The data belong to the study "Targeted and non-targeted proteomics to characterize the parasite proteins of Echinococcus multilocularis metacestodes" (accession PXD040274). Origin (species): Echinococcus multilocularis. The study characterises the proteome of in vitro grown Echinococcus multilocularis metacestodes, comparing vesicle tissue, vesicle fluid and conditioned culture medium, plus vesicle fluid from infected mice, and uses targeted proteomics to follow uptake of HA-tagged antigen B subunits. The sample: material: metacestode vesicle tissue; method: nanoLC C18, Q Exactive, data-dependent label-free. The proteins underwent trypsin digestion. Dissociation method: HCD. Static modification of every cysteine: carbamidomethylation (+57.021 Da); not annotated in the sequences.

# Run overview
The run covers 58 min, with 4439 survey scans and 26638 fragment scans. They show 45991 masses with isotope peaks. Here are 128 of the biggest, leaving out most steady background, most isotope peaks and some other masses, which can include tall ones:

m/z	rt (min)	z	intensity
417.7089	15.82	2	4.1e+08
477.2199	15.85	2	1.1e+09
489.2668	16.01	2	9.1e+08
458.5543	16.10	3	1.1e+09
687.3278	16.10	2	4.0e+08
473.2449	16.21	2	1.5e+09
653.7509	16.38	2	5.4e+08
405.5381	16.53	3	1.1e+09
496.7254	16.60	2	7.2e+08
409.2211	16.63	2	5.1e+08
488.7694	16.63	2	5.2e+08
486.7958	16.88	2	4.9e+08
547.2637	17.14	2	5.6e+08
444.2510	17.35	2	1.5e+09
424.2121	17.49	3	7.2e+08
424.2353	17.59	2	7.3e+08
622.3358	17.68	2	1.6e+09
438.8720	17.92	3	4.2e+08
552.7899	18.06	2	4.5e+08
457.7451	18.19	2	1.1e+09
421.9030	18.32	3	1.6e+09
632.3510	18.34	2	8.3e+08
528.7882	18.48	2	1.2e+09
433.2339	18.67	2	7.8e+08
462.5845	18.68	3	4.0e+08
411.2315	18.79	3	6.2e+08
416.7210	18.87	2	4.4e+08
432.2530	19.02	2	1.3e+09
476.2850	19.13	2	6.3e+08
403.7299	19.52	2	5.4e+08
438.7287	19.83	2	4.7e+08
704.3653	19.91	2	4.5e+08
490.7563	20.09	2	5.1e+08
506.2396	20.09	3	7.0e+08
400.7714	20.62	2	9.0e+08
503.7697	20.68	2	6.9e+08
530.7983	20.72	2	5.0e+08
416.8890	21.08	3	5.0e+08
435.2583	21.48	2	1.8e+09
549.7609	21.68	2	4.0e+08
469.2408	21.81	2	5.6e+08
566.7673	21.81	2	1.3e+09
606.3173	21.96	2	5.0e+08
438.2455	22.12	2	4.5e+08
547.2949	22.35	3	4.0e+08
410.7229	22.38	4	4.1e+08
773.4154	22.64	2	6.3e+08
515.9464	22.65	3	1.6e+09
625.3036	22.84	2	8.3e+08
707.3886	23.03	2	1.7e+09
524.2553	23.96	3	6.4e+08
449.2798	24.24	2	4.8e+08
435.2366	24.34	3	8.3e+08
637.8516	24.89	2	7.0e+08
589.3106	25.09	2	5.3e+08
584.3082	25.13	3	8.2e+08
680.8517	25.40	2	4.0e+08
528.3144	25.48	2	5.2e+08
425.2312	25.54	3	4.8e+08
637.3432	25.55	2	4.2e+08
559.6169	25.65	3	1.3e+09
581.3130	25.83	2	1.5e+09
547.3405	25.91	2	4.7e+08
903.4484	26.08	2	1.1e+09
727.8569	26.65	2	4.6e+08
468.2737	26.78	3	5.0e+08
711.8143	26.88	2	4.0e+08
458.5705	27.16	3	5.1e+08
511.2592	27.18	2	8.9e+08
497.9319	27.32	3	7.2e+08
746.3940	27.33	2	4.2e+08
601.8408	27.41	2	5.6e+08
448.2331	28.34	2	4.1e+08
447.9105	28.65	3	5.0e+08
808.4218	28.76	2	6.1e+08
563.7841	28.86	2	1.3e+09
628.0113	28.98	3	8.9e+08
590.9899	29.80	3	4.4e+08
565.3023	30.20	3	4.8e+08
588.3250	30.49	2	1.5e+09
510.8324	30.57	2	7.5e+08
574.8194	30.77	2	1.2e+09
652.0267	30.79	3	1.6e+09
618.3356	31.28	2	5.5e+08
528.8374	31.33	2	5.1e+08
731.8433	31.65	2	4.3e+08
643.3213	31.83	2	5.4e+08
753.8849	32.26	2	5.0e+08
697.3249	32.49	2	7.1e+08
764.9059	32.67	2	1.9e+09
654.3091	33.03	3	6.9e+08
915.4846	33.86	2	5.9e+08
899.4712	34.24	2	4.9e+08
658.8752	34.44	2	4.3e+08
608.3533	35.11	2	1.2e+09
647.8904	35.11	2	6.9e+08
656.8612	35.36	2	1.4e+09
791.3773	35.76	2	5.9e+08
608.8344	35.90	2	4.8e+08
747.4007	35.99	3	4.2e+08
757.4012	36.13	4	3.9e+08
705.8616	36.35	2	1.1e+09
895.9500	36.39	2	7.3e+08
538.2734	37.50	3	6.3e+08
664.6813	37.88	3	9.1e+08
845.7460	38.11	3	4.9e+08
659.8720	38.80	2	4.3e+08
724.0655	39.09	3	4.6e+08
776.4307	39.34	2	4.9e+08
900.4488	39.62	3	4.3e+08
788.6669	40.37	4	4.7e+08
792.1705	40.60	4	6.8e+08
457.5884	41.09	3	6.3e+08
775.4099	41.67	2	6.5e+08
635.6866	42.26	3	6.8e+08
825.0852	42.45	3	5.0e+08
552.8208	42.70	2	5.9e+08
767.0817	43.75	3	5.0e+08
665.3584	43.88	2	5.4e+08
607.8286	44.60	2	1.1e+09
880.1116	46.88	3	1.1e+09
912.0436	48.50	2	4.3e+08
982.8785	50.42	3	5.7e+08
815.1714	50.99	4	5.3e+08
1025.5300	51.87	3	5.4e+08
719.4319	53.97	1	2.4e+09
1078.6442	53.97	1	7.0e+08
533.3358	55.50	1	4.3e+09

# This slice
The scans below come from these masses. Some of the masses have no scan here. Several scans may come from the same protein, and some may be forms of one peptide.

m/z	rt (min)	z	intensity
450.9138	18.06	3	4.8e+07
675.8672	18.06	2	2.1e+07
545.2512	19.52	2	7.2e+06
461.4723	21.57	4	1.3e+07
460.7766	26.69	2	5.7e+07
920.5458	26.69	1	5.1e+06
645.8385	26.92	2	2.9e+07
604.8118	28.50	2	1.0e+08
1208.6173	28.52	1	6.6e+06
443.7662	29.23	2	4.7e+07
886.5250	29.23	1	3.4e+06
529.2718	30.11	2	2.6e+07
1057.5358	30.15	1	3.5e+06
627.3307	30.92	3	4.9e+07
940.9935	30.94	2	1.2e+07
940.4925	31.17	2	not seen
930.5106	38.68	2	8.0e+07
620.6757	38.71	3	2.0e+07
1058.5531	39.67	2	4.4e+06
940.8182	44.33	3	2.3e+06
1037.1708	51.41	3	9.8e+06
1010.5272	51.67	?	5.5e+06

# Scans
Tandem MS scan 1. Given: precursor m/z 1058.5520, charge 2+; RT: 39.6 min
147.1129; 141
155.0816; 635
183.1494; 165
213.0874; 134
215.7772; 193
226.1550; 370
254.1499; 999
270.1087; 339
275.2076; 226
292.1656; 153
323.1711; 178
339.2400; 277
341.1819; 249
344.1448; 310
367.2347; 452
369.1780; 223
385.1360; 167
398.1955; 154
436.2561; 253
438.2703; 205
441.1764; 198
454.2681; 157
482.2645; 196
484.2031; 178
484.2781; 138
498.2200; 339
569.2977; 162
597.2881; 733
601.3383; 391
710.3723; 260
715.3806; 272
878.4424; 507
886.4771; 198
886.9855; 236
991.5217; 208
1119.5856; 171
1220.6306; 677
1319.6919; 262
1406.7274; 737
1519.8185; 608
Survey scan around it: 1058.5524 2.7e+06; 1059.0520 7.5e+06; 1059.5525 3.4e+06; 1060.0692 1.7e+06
What each peak is:
* 147.11 = y1
* 155.08 = int(PG)
* 213.09 = int(DP)
* 254.15 = int(PGV)
* 270.11 = int(DPG)
* 275.21 = y2
* 292.17 = int(YK)
* 344.14 = b3
* 367.23 = int(PGVL)
* 369.18 = int(DPGV)
* 385.14 = int(DDPG)
* 438.27 = y3
* 441.18 = int(YNY)
* 454.27 = int(PGVLS)
* 498.22 = b5
* 597.29 = b6
* 601.34 = y4
* 710.37 = b7
* 715.38 = y5
* 878.44 = y6
* 886.99 = y15^2+
* 991.52 = y7
* 1119.59 = y8
* 1220.63 = y9
* 1319.69 = y10
* 1406.73 = y11
* 1519.82 = y12
Assignment: LDDPGVLSVTQIYNYYKK, 0.99
Protein: Transaldolase (EmuJ_000092800, A0A087VYA8)

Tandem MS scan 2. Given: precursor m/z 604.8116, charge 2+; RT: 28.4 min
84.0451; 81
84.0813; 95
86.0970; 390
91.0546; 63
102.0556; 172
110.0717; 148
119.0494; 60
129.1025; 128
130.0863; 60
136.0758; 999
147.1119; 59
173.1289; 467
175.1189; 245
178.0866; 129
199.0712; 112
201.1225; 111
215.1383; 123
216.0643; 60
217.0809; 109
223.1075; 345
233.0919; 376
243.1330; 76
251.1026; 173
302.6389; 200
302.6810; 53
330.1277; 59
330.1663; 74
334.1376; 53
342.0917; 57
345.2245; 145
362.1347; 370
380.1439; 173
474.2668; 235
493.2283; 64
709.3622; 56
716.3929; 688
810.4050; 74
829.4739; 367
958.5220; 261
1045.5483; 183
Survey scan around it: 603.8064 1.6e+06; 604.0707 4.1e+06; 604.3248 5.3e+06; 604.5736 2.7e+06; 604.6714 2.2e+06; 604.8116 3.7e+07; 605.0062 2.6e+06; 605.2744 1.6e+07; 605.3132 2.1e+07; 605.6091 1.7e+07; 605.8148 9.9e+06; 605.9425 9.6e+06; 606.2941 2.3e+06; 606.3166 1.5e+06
What each peak is:
* 84.05 = imm. E-H2O
* 86.10 = imm. L/I
* 102.06 = imm. E
* 136.08 = imm. Y
* 175.12 = y1
* 199.07 = int(SE-H2O)
* 215.14 = int(EI-CO)
* 217.08 = int(SE)
* 223.11 = a2
* 233.09 = b2-H2O
* 243.13 = int(EI)
* 251.10 = b2
* 330.13 = int(EEA)
* 330.17 = int(SEI)
* 345.22 = y3
* 362.13 = b3-H2O
* 380.14 = b3
* 474.27 = y4
* 493.23 = b4
* 716.39 = y6
* 829.47 = y7
* 958.52 = y8
* 1045.55 = y9
Assignment: YSEIIEEAVR, 0.99
Protein: Transaldolase (EmuJ_000092800, A0A087VYA8)

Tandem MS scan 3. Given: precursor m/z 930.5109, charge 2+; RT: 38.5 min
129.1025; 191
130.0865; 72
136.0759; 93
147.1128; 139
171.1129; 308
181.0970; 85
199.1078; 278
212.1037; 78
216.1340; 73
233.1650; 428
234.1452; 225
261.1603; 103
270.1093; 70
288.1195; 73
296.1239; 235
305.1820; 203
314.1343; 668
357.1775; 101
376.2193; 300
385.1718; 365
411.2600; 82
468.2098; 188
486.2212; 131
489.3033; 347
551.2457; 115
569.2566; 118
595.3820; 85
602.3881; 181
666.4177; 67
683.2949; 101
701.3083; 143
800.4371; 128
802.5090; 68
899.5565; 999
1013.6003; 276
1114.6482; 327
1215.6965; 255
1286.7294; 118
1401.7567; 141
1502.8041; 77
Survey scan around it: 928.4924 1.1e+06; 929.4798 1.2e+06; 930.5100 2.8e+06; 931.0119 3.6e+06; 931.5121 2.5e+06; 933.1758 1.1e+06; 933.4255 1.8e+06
What each peak is:
* 129.10 = y1-H2O
* 130.09 = y1-NH3
* 147.11 = y1
* 171.11 = int(PT-CO)
* 181.10 = int(PT-H2O)
* 199.11 = int(PT)
* 212.10 = int(NP)
* 216.13 = y2-H2O
* 233.17 = a2
* 234.15 = y2
* 261.16 = b2
* 270.11 = int(TDA-H2O)
* 288.12 = int(TDA)
* 296.12 = int(PTD-H2O)
* 305.18 = y3
* 314.13 = int(PTD)
* 376.22 = y4
* 385.17 = int(PTDA)
* 411.26 = int(PSLI)
* 486.22 = int(PTDAT)
* 489.30 = y5
* 595.38 = int(PSLILA)
* 602.39 = y6
* 800.44 = y16^2+
* 802.51 = y8
* 899.56 = y9
* 1013.60 = y10
* 1114.65 = y11
* 1215.70 = y12
* 1286.73 = y13
* 1401.76 = y14
* 1502.80 = y15
Assignment: FLPTDATTNPSLILAASK, 0.99
Protein: Transaldolase (EmuJ_000092800, A0A087VYA8)

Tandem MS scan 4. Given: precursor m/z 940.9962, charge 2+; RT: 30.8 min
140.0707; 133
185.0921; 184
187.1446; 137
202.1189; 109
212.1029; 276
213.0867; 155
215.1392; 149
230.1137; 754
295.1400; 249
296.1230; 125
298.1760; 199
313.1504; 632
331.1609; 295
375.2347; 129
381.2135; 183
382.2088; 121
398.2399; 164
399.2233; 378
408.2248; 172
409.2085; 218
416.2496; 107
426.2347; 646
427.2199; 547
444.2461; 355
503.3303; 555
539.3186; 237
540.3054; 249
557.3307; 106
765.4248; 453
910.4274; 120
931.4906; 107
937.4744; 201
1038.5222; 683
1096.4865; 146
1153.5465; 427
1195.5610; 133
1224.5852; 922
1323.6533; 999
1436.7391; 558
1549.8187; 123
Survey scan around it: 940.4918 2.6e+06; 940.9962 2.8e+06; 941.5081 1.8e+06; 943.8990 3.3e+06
What each peak is:
* 187.14 = int(TI-CO)
* 202.12 = a2
* 212.10 = b2-H2O
* 213.09 = b2-NH3
* 215.14 = int(TI)
* 230.11 = b2
* 313.15 = b3-H2O
* 331.16 = b3
* 399.22 = int(IVAD)
* 416.25 = a4
* 426.23 = b4-H2O
* 427.22 = b4-NH3
* 444.25 = b4
* 503.33 = y4
* 539.32 = b5-H2O
* 540.31 = b5-NH3
* 557.33 = b5
* 765.42 = y6
* 931.49 = p-H2O^2+
* 937.47 = y8
* 1038.52 = y9
* 1153.55 = y10
* 1224.59 = y11
* 1323.65 = y12
* 1436.74 = y13
* 1549.82 = y14
Assignment: QTTIIVADTGDFDSIRK picked at isotope +1, 0.99
Protein: Transaldolase (EmuJ_000092800, A0A087VYA8)

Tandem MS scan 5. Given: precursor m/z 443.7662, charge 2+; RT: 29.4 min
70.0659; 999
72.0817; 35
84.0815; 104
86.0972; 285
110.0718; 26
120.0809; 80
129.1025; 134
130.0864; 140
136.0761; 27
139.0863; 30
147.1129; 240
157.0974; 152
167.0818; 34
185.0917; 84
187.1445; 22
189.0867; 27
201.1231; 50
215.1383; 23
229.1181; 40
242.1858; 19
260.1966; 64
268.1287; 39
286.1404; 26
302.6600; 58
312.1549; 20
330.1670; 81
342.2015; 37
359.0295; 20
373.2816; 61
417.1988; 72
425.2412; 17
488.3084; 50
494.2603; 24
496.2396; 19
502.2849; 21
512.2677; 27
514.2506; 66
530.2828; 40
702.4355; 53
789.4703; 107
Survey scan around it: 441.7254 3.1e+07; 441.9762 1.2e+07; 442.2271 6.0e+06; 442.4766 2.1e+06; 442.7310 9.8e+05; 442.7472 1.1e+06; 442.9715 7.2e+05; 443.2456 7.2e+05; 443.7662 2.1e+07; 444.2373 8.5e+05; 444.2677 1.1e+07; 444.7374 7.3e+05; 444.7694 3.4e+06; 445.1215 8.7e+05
What each peak is:
* 70.07 = imm. P
* 84.08 = imm. K-NH3
* 86.10 = imm. L/I
* 129.10 = y1-H2O
* 130.09 = y1-NH3
* 147.11 = y1
* 157.10 = a2
* 167.08 = b2-H2O
* 185.09 = b2
* 187.14 = int(TL-CO)
* 189.09 = int(ST)
* 201.12 = int(LD-CO)
* 215.14 = int(TL)
* 229.12 = int(LD)
* 242.19 = y2-H2O
* 260.20 = y2
* 268.13 = b3-H2O
* 286.14 = b3
* 312.15 = int(TLD-H2O)
* 330.17 = int(TLD)
* 342.20 = int(LDL)
* 373.28 = y3
* 417.20 = int(STLD)
* 488.31 = y4
* 496.24 = b5-H2O
* 514.25 = b5
* 702.44 = y6
* 789.47 = y7
Assignment: PSTLDLLK, 0.99
Protein: Transaldolase (EmuJ_000092800, A0A087VYA8)

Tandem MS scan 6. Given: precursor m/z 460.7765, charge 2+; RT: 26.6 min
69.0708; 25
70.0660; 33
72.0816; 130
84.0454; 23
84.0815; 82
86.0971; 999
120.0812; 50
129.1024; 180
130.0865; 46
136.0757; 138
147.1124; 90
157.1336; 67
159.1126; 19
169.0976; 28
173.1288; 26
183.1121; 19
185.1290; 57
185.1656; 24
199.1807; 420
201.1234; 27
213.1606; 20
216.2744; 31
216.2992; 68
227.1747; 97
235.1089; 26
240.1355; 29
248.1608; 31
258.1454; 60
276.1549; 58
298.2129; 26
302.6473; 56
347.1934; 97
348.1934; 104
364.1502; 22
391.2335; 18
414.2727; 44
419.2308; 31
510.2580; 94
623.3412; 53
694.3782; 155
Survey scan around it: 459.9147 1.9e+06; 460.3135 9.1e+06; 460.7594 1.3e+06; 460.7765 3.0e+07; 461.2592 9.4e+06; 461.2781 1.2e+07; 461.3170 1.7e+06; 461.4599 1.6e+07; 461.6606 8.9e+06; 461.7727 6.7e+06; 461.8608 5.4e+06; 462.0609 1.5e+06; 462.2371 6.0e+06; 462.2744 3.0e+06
What each peak is:
* 84.05 = imm. E-H2O
* 84.08 = imm. K-NH3
* 86.10 = imm. L/I
* 129.10 = y1-H2O
* 130.09 = y1-NH3
* 136.08 = imm. Y
* 147.11 = y1
* 157.13 = int(IA-CO)
* 185.13 = int(IA)
* 199.18 = a2
* 227.17 = b2
* 235.11 = int(YA)
* 258.15 = y2-H2O
* 276.15 = y2
* 298.21 = b3
* 347.19 = y3
* 348.19 = int(ALY)
* 364.15 = int(YAE)
* 419.23 = int(ALYA)
* 510.26 = y4
* 623.34 = y5
* 694.38 = y6
Assignment: LIALYAEK, 0.99
Protein: Transaldolase (EmuJ_000092800, A0A087VYA8)

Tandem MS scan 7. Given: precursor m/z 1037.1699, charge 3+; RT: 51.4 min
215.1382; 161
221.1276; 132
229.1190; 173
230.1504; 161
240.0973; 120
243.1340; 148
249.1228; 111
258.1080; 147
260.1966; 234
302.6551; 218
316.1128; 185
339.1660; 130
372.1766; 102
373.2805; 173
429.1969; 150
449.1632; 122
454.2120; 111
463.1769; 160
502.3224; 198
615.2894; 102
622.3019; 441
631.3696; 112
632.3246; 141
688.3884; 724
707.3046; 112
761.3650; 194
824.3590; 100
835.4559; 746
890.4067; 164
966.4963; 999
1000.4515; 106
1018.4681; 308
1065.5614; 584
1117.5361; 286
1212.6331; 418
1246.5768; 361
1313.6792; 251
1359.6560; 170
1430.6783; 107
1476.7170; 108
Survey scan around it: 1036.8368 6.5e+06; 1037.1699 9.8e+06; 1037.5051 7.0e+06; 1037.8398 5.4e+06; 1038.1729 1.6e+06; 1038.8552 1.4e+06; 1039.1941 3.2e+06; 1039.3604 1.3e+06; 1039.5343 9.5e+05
What each peak is:
* 215.14 = int(LE-CO)
* 221.13 = int(TF-CO)
* 229.12 = int(VE)
* 230.15 = b2
* 240.10 = int(EQ-H2O)
* 243.13 = int(LE)
* 249.12 = int(TF)
* 258.11 = int(EQ)
* 260.20 = y2
* 316.11 = int(GEE)
* 372.18 = int(LEE)
* 373.28 = y3
* 429.20 = int(GEEI)
* 502.32 = y4
* 631.37 = y5
* 632.32 = b6
* 688.39 = y6
* 761.37 = b7
* 835.46 = y7
* 890.41 = b8
* 966.50 = y8
* 1000.45 = b9-H2O
* 1018.47 = b9
* 1065.56 = y9
* 1117.54 = b10
* 1212.63 = y10
* 1246.58 = b11
* 1313.68 = y11
* 1359.66 = b12
Assignment: TKSDSLEEQVEIASDYTFVMFGEEILK picked at isotope +1, 0.99
Protein: Transaldolase (EmuJ_000092800, A0A087VYA8)

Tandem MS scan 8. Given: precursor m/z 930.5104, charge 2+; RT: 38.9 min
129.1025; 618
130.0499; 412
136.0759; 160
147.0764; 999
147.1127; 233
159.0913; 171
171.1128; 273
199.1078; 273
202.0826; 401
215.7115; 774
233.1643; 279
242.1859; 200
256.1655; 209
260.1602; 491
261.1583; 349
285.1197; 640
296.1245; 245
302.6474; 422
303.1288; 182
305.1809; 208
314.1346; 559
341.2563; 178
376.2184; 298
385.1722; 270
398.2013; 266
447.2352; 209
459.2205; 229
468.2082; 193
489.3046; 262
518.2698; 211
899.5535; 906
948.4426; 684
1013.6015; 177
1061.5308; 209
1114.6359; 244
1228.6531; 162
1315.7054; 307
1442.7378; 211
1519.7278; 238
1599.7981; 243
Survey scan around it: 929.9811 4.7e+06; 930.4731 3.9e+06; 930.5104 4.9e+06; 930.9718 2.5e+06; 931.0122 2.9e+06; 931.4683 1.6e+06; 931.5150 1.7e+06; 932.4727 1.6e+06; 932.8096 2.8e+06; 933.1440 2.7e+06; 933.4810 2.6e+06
Same precursor as scan 3 and at about the same time. Recurring here: scan 3's b2, y1, y3, y4, y5, y9, y10 and y11.
What each peak is:
* 129.10 = y1-H2O
* 147.11 = y1
* 233.16 = a2
* 256.17 = int(LAA)
* 261.16 = b2
* 296.12 = int(PTD-H2O)
* 305.18 = y3
* 314.13 = int(PTD)
* 376.22 = y4
* 385.17 = int(PTDA)
* 489.30 = y5
* 899.55 = y9
* 1013.60 = y10
* 1114.64 = y11
Assignment: FLPTDATTNPSLILAASK, 0.90
Protein: Transaldolase (EmuJ_000092800, A0A087VYA8)

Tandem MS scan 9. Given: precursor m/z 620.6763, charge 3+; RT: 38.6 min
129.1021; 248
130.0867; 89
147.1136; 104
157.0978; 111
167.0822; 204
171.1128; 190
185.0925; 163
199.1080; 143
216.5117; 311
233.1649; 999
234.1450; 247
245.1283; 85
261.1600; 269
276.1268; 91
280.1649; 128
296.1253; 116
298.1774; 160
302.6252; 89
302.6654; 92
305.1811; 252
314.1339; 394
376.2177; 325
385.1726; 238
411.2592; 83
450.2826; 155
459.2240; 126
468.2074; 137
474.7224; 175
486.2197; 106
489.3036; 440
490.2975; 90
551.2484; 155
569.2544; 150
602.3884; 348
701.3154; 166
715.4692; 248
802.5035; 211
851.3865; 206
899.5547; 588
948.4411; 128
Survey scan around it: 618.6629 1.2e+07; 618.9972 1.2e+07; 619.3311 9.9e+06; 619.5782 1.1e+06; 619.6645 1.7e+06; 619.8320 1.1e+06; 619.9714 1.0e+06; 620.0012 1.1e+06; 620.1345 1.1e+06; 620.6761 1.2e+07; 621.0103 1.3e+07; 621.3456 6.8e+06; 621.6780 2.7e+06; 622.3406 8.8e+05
The same neutral mass as scan 3, in a different charge state and at about the same time. Recurring here: scan 3's y1, y2, y3, y4, y5, y6, y8 and y9.
What each peak is:
* 129.10 = y1-H2O
* 130.09 = y1-NH3
* 147.11 = y1
* 157.10 = int(PS-CO)
* 167.08 = int(PS-H2O)
* 171.11 = int(PT-CO)
* 185.09 = int(PS)
* 199.11 = int(PT)
* 233.16 = a2
* 234.15 = y2
* 261.16 = b2
* 280.16 = int(PSL-H2O)
* 296.13 = int(PTD-H2O)
* 298.18 = int(PSL)
* 305.18 = y3
* 314.13 = int(PTD)
* 376.22 = y4
* 385.17 = int(PTDA)
* 411.26 = int(PSLI)
* 450.28 = y9^2+
* 486.22 = int(PTDAT)
* 489.30 = y5
* 602.39 = y6
* 715.47 = y7
* 802.50 = y8
* 899.55 = y9
Assignment: FLPTDATTNPSLILAASK, 0.99
Protein: Transaldolase (EmuJ_000092800, A0A087VYA8)

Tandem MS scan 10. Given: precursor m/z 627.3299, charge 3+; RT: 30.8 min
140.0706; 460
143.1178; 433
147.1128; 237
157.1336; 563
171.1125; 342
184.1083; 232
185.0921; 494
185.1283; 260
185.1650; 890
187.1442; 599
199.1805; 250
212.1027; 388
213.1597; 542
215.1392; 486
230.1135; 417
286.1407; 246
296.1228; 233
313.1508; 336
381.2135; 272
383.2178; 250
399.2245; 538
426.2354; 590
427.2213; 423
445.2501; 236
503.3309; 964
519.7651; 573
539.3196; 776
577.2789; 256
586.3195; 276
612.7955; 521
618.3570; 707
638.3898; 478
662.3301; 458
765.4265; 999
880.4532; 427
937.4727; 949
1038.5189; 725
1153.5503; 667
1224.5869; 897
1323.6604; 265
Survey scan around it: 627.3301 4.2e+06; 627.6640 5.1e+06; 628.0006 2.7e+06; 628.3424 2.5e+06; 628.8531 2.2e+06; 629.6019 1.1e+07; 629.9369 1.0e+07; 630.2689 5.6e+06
What each peak is:
* 143.12 = int(VA-CO)
* 147.11 = y1
* 171.11 = int(VA)
* 185.17 = int(IV-CO)
* 187.14 = int(TI-CO)
* 212.10 = b2-H2O
* 213.16 = int(IV)
* 215.14 = int(TI)
* 230.11 = b2
* 286.14 = int(VAD)
* 313.15 = b3-H2O
* 383.22 = y6^2+
* 399.22 = int(IVAD)
* 426.24 = b4-H2O
* 427.22 = b4-NH3
* 503.33 = y4
* 519.77 = y9^2+
* 539.32 = b5-H2O
* 577.28 = y10^2+
* 612.80 = y11^2+
* 618.36 = y5
* 638.39 = b6-H2O
* 662.33 = y12^2+
* 765.43 = y6
* 880.45 = y7
* 937.47 = y8
* 1038.52 = y9
* 1153.55 = y10
* 1224.59 = y11
* 1323.66 = y12
Assignment: QTTIIVADTGDFDSIRK, 0.99
Protein: Transaldolase (EmuJ_000092800, A0A087VYA8)

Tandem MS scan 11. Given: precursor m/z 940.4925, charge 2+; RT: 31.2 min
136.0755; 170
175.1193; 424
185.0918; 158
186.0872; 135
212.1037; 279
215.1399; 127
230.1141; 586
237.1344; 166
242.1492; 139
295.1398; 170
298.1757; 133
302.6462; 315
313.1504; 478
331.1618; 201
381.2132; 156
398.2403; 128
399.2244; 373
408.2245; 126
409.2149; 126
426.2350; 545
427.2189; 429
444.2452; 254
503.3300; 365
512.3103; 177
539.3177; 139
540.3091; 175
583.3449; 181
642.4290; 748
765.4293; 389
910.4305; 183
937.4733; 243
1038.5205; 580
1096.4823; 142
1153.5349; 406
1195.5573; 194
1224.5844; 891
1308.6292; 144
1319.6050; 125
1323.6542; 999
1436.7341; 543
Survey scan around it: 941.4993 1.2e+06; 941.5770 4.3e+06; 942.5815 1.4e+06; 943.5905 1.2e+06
Same neutral mass as scan 10, in a different charge state and at about the same time. Shared peaks include that scan's b2, y4, y6, y8, y9, y11 and y12.
What each peak is:
* 212.10 = b2-H2O
* 215.14 = int(TI)
* 230.11 = b2
* 313.15 = b3-H2O
* 331.16 = b3
* 399.22 = int(IVAD)
* 426.24 = b4-H2O
* 427.22 = b4-NH3
* 444.25 = b4
* 503.33 = y4
* 539.32 = b5-H2O
* 765.43 = y6
* 937.47 = y8
* 1038.52 = y9
* 1224.58 = y11
* 1323.65 = y12
* 1436.73 = y13
Assignment: QTTIIVADTGDFDSIRK, 0.99
Protein: Transaldolase (EmuJ_000092800, A0A087VYA8)

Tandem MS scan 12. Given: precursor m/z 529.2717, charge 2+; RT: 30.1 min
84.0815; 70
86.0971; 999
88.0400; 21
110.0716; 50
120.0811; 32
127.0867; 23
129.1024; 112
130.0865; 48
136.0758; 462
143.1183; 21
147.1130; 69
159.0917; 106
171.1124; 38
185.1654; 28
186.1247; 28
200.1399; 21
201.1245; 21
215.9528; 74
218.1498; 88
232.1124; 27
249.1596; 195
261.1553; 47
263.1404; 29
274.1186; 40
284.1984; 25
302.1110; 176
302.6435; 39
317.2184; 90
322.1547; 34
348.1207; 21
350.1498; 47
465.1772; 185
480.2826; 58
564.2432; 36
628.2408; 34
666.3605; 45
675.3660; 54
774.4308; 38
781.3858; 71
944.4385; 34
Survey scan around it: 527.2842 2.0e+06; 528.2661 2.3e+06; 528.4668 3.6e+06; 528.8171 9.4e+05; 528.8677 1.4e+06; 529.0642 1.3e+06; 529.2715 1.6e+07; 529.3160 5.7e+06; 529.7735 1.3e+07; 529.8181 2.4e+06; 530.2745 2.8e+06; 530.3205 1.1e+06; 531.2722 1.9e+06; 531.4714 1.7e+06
What each peak is:
* 84.08 = imm. K-NH3
* 86.10 = imm. L/I
* 88.04 = imm. D
* 129.10 = y1-H2O
* 130.09 = y1-NH3
* 136.08 = imm. Y
* 143.12 = int(VA-CO)
* 147.11 = y1
* 159.09 = imm. W
* 171.11 = int(VA)
* 200.14 = y2-H2O
* 201.12 = y2-NH3
* 218.15 = y2
* 249.16 = a2
* 263.14 = int(YV)
* 274.12 = int(DW-CO)
* 302.11 = int(DW)
* 317.22 = y3
* 322.15 = int(WY-CO)
* 350.15 = int(WY)
* 465.18 = int(YDW)
* 480.28 = y4
* 564.24 = int(DWYV)
* 628.24 = int(YDWY)
* 666.36 = y5
* 781.39 = y6
Assignment: IYDWYVAK, 0.99
Protein: Transaldolase (EmuJ_000092800, A0A087VYA8)

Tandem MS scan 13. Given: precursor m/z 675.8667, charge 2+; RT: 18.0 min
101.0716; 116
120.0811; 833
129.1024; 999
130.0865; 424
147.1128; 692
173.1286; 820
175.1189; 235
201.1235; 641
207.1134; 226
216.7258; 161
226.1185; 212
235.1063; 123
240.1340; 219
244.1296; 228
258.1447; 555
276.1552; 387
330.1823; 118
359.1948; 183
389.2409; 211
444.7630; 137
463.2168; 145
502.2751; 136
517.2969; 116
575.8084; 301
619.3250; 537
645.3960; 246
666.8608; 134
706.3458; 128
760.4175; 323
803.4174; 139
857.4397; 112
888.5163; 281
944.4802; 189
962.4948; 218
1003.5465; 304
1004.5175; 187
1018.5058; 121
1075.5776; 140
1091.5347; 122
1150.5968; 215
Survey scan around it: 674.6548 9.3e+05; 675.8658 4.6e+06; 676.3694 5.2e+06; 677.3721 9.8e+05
What each peak is:
* 101.07 = imm. Q
* 120.08 = imm. F
* 129.10 = y1-H2O
* 130.09 = y1-NH3
* 147.11 = y1
* 173.13 = a2
* 201.12 = b2
* 207.11 = int(SF-CO)
* 235.11 = int(SF)
* 244.13 = int(DK)
* 258.14 = y2-H2O
* 276.16 = y2
* 330.18 = b3-H2O
* 389.24 = y3
* 444.76 = y7^2+
* 463.22 = b4
* 502.28 = y8^2+
* 517.30 = y4
* 575.81 = y9^2+
* 619.33 = y10^2+
* 645.40 = y5
* 666.86 = p-H2O^2+
* 706.35 = b6
* 760.42 = y6
* 888.52 = y7
* 944.48 = b8-H2O
* 962.49 = b8
* 1003.55 = y8
* 1075.58 = b9
* 1150.60 = y9
Assignment: LSFDKDKQIEK, 0.99
Protein: Transaldolase (EmuJ_000092800, A0A087VYA8)

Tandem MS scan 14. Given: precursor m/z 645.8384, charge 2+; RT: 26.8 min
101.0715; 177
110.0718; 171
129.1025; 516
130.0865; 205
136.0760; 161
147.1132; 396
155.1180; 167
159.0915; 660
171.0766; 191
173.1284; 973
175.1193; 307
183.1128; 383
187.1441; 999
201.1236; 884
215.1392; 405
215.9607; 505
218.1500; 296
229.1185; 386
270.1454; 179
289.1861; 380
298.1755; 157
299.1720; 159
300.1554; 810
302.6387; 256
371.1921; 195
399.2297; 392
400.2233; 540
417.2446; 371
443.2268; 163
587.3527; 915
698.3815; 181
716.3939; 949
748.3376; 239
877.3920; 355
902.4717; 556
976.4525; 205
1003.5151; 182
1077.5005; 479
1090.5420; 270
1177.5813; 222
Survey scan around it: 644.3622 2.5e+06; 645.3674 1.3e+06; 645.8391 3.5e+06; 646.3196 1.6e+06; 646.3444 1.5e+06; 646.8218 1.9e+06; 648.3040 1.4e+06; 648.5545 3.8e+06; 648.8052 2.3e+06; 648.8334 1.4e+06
What each peak is:
* 101.07 = imm. Q
* 129.10 = y1-H2O
* 130.09 = y1-NH3
* 147.11 = y1
* 159.09 = imm. W
* 173.13 = a2
* 183.11 = b2-H2O
* 201.12 = b2
* 218.15 = y2
* 270.15 = b3-H2O
* 289.19 = y3
* 299.17 = int(GIQ)
* 300.16 = int(EGI)
* 371.19 = b4-H2O
* 400.22 = y4-NH3
* 417.24 = y4
* 443.23 = y8-NH3^2+
* 587.35 = y6
* 698.38 = y7-H2O
* 716.39 = y7
* 902.47 = y8
* 1003.52 = y9
* 1090.54 = y10
* 1177.58 = y11
Assignment: LSSTWEGIQAAK, 0.99
Protein: Transaldolase (EmuJ_000092800, A0A087VYA8)

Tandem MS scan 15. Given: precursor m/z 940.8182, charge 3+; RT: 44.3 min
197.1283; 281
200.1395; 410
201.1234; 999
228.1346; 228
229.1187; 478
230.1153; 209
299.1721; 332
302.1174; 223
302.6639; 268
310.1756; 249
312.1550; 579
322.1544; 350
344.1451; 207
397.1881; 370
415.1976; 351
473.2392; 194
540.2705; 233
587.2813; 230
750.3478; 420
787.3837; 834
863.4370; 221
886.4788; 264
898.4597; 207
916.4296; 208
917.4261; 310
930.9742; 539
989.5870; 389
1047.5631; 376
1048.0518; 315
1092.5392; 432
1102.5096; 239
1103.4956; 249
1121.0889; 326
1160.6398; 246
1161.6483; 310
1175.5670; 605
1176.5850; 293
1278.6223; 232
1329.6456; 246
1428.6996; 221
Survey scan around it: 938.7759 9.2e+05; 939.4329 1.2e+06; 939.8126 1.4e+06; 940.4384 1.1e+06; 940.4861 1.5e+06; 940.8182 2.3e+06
What each peak is:
* 299.17 = b3
* 310.18 = y2
* 344.15 = int(LDD)
* 473.24 = y3
* 587.28 = y4
* 750.35 = y5
* 863.44 = y6
* 1092.54 = y8
* 1175.57 = b10
* 1278.62 = y10
* 1329.65 = b12
* 1428.70 = b13
Assignment: GQIEFTRLDDPGVLSVTQIYNYYK picked at isotope +1, 0.90
Protein: Transaldolase (EmuJ_000092800, A0A087VYA8)

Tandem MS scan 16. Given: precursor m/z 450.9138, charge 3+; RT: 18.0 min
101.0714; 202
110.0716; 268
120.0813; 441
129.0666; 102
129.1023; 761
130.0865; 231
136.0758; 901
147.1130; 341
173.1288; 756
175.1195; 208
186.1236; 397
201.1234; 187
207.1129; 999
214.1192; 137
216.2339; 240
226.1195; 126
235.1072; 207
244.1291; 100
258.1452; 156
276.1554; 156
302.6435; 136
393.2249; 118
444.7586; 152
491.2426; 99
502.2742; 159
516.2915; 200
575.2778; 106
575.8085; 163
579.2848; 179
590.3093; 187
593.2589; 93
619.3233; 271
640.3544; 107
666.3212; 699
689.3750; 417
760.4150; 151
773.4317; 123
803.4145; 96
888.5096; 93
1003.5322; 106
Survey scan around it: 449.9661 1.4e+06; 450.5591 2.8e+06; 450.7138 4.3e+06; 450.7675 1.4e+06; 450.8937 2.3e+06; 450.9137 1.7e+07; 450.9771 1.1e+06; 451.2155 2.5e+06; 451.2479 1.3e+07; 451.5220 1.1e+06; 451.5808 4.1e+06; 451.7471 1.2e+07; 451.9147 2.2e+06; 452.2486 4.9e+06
The same neutral mass as scan 13, in a different charge state and at about the same time. Recurring here: scan 13's y2, y6, y7, y7^2+, y8, y8^2+, y9^2+ and y10^2+.
What each peak is:
* 101.07 = imm. Q
* 120.08 = imm. F
* 129.10 = y1-H2O
* 130.09 = y1-NH3
* 147.11 = y1
* 173.13 = a2
* 201.12 = b2
* 258.15 = y2-H2O
* 276.16 = y2
* 444.76 = y7^2+
* 502.27 = y8^2+
* 575.81 = y9^2+
* 619.32 = y10^2+
* 760.42 = y6
* 888.51 = y7
* 1003.53 = y8
Assignment: LSFDKDKQIEK, 0.99
Protein: Transaldolase (EmuJ_000092800, A0A087VYA8)

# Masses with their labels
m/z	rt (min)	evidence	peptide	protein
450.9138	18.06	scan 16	LSFDKDKQIEK	Transaldolase (A0A087VYA8)
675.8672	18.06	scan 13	LSFDKDKQIEK	Transaldolase (A0A087VYA8)
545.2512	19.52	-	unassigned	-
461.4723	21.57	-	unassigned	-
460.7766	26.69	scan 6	LIALYAEK	Transaldolase (A0A087VYA8)
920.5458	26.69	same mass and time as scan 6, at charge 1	LIALYAEK	Transaldolase (A0A087VYA8)
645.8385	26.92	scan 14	LSSTWEGIQAAK	Transaldolase (A0A087VYA8)
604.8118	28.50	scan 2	YSEIIEEAVR	Transaldolase (A0A087VYA8)
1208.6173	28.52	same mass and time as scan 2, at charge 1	YSEIIEEAVR	Transaldolase (A0A087VYA8)
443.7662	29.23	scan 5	PSTLDLLK	Transaldolase (A0A087VYA8)
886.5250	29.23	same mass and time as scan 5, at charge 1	PSTLDLLK	Transaldolase (A0A087VYA8)
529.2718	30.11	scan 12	IYDWYVAK	Transaldolase (A0A087VYA8)
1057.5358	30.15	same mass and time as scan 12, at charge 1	IYDWYVAK	Transaldolase (A0A087VYA8)
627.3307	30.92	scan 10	QTTIIVADTGDFDSIRK	Transaldolase (A0A087VYA8)
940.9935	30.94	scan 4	QTTIIVADTGDFDSIRK picked at isotope +1	Transaldolase (A0A087VYA8)
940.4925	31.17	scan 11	QTTIIVADTGDFDSIRK	Transaldolase (A0A087VYA8)
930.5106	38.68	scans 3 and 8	FLPTDATTNPSLILAASK	Transaldolase (A0A087VYA8)
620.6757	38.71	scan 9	FLPTDATTNPSLILAASK	Transaldolase (A0A087VYA8)
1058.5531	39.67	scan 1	LDDPGVLSVTQIYNYYKK	Transaldolase (A0A087VYA8)
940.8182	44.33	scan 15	GQIEFTRLDDPGVLSVTQIYNYYK picked at isotope +1	Transaldolase (A0A087VYA8)
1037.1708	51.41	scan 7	TKSDSLEEQVEIASDYTFVMFGEEILK picked at isotope +1	Transaldolase (A0A087VYA8)
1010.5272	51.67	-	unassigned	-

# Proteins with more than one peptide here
- Scans 1, 2, 3, 4, 5, 6, 7, 8, 9, 10, 11, 12, 13, 14, 15 and 16: 11 peptides of Transaldolase (EmuJ_000092800, A0A087VYA8). These scans cover residues 4-46, 50-59, 63-89, 103-113, 117-124, 135-146, 185-192 and 194-218 of its 328 residues.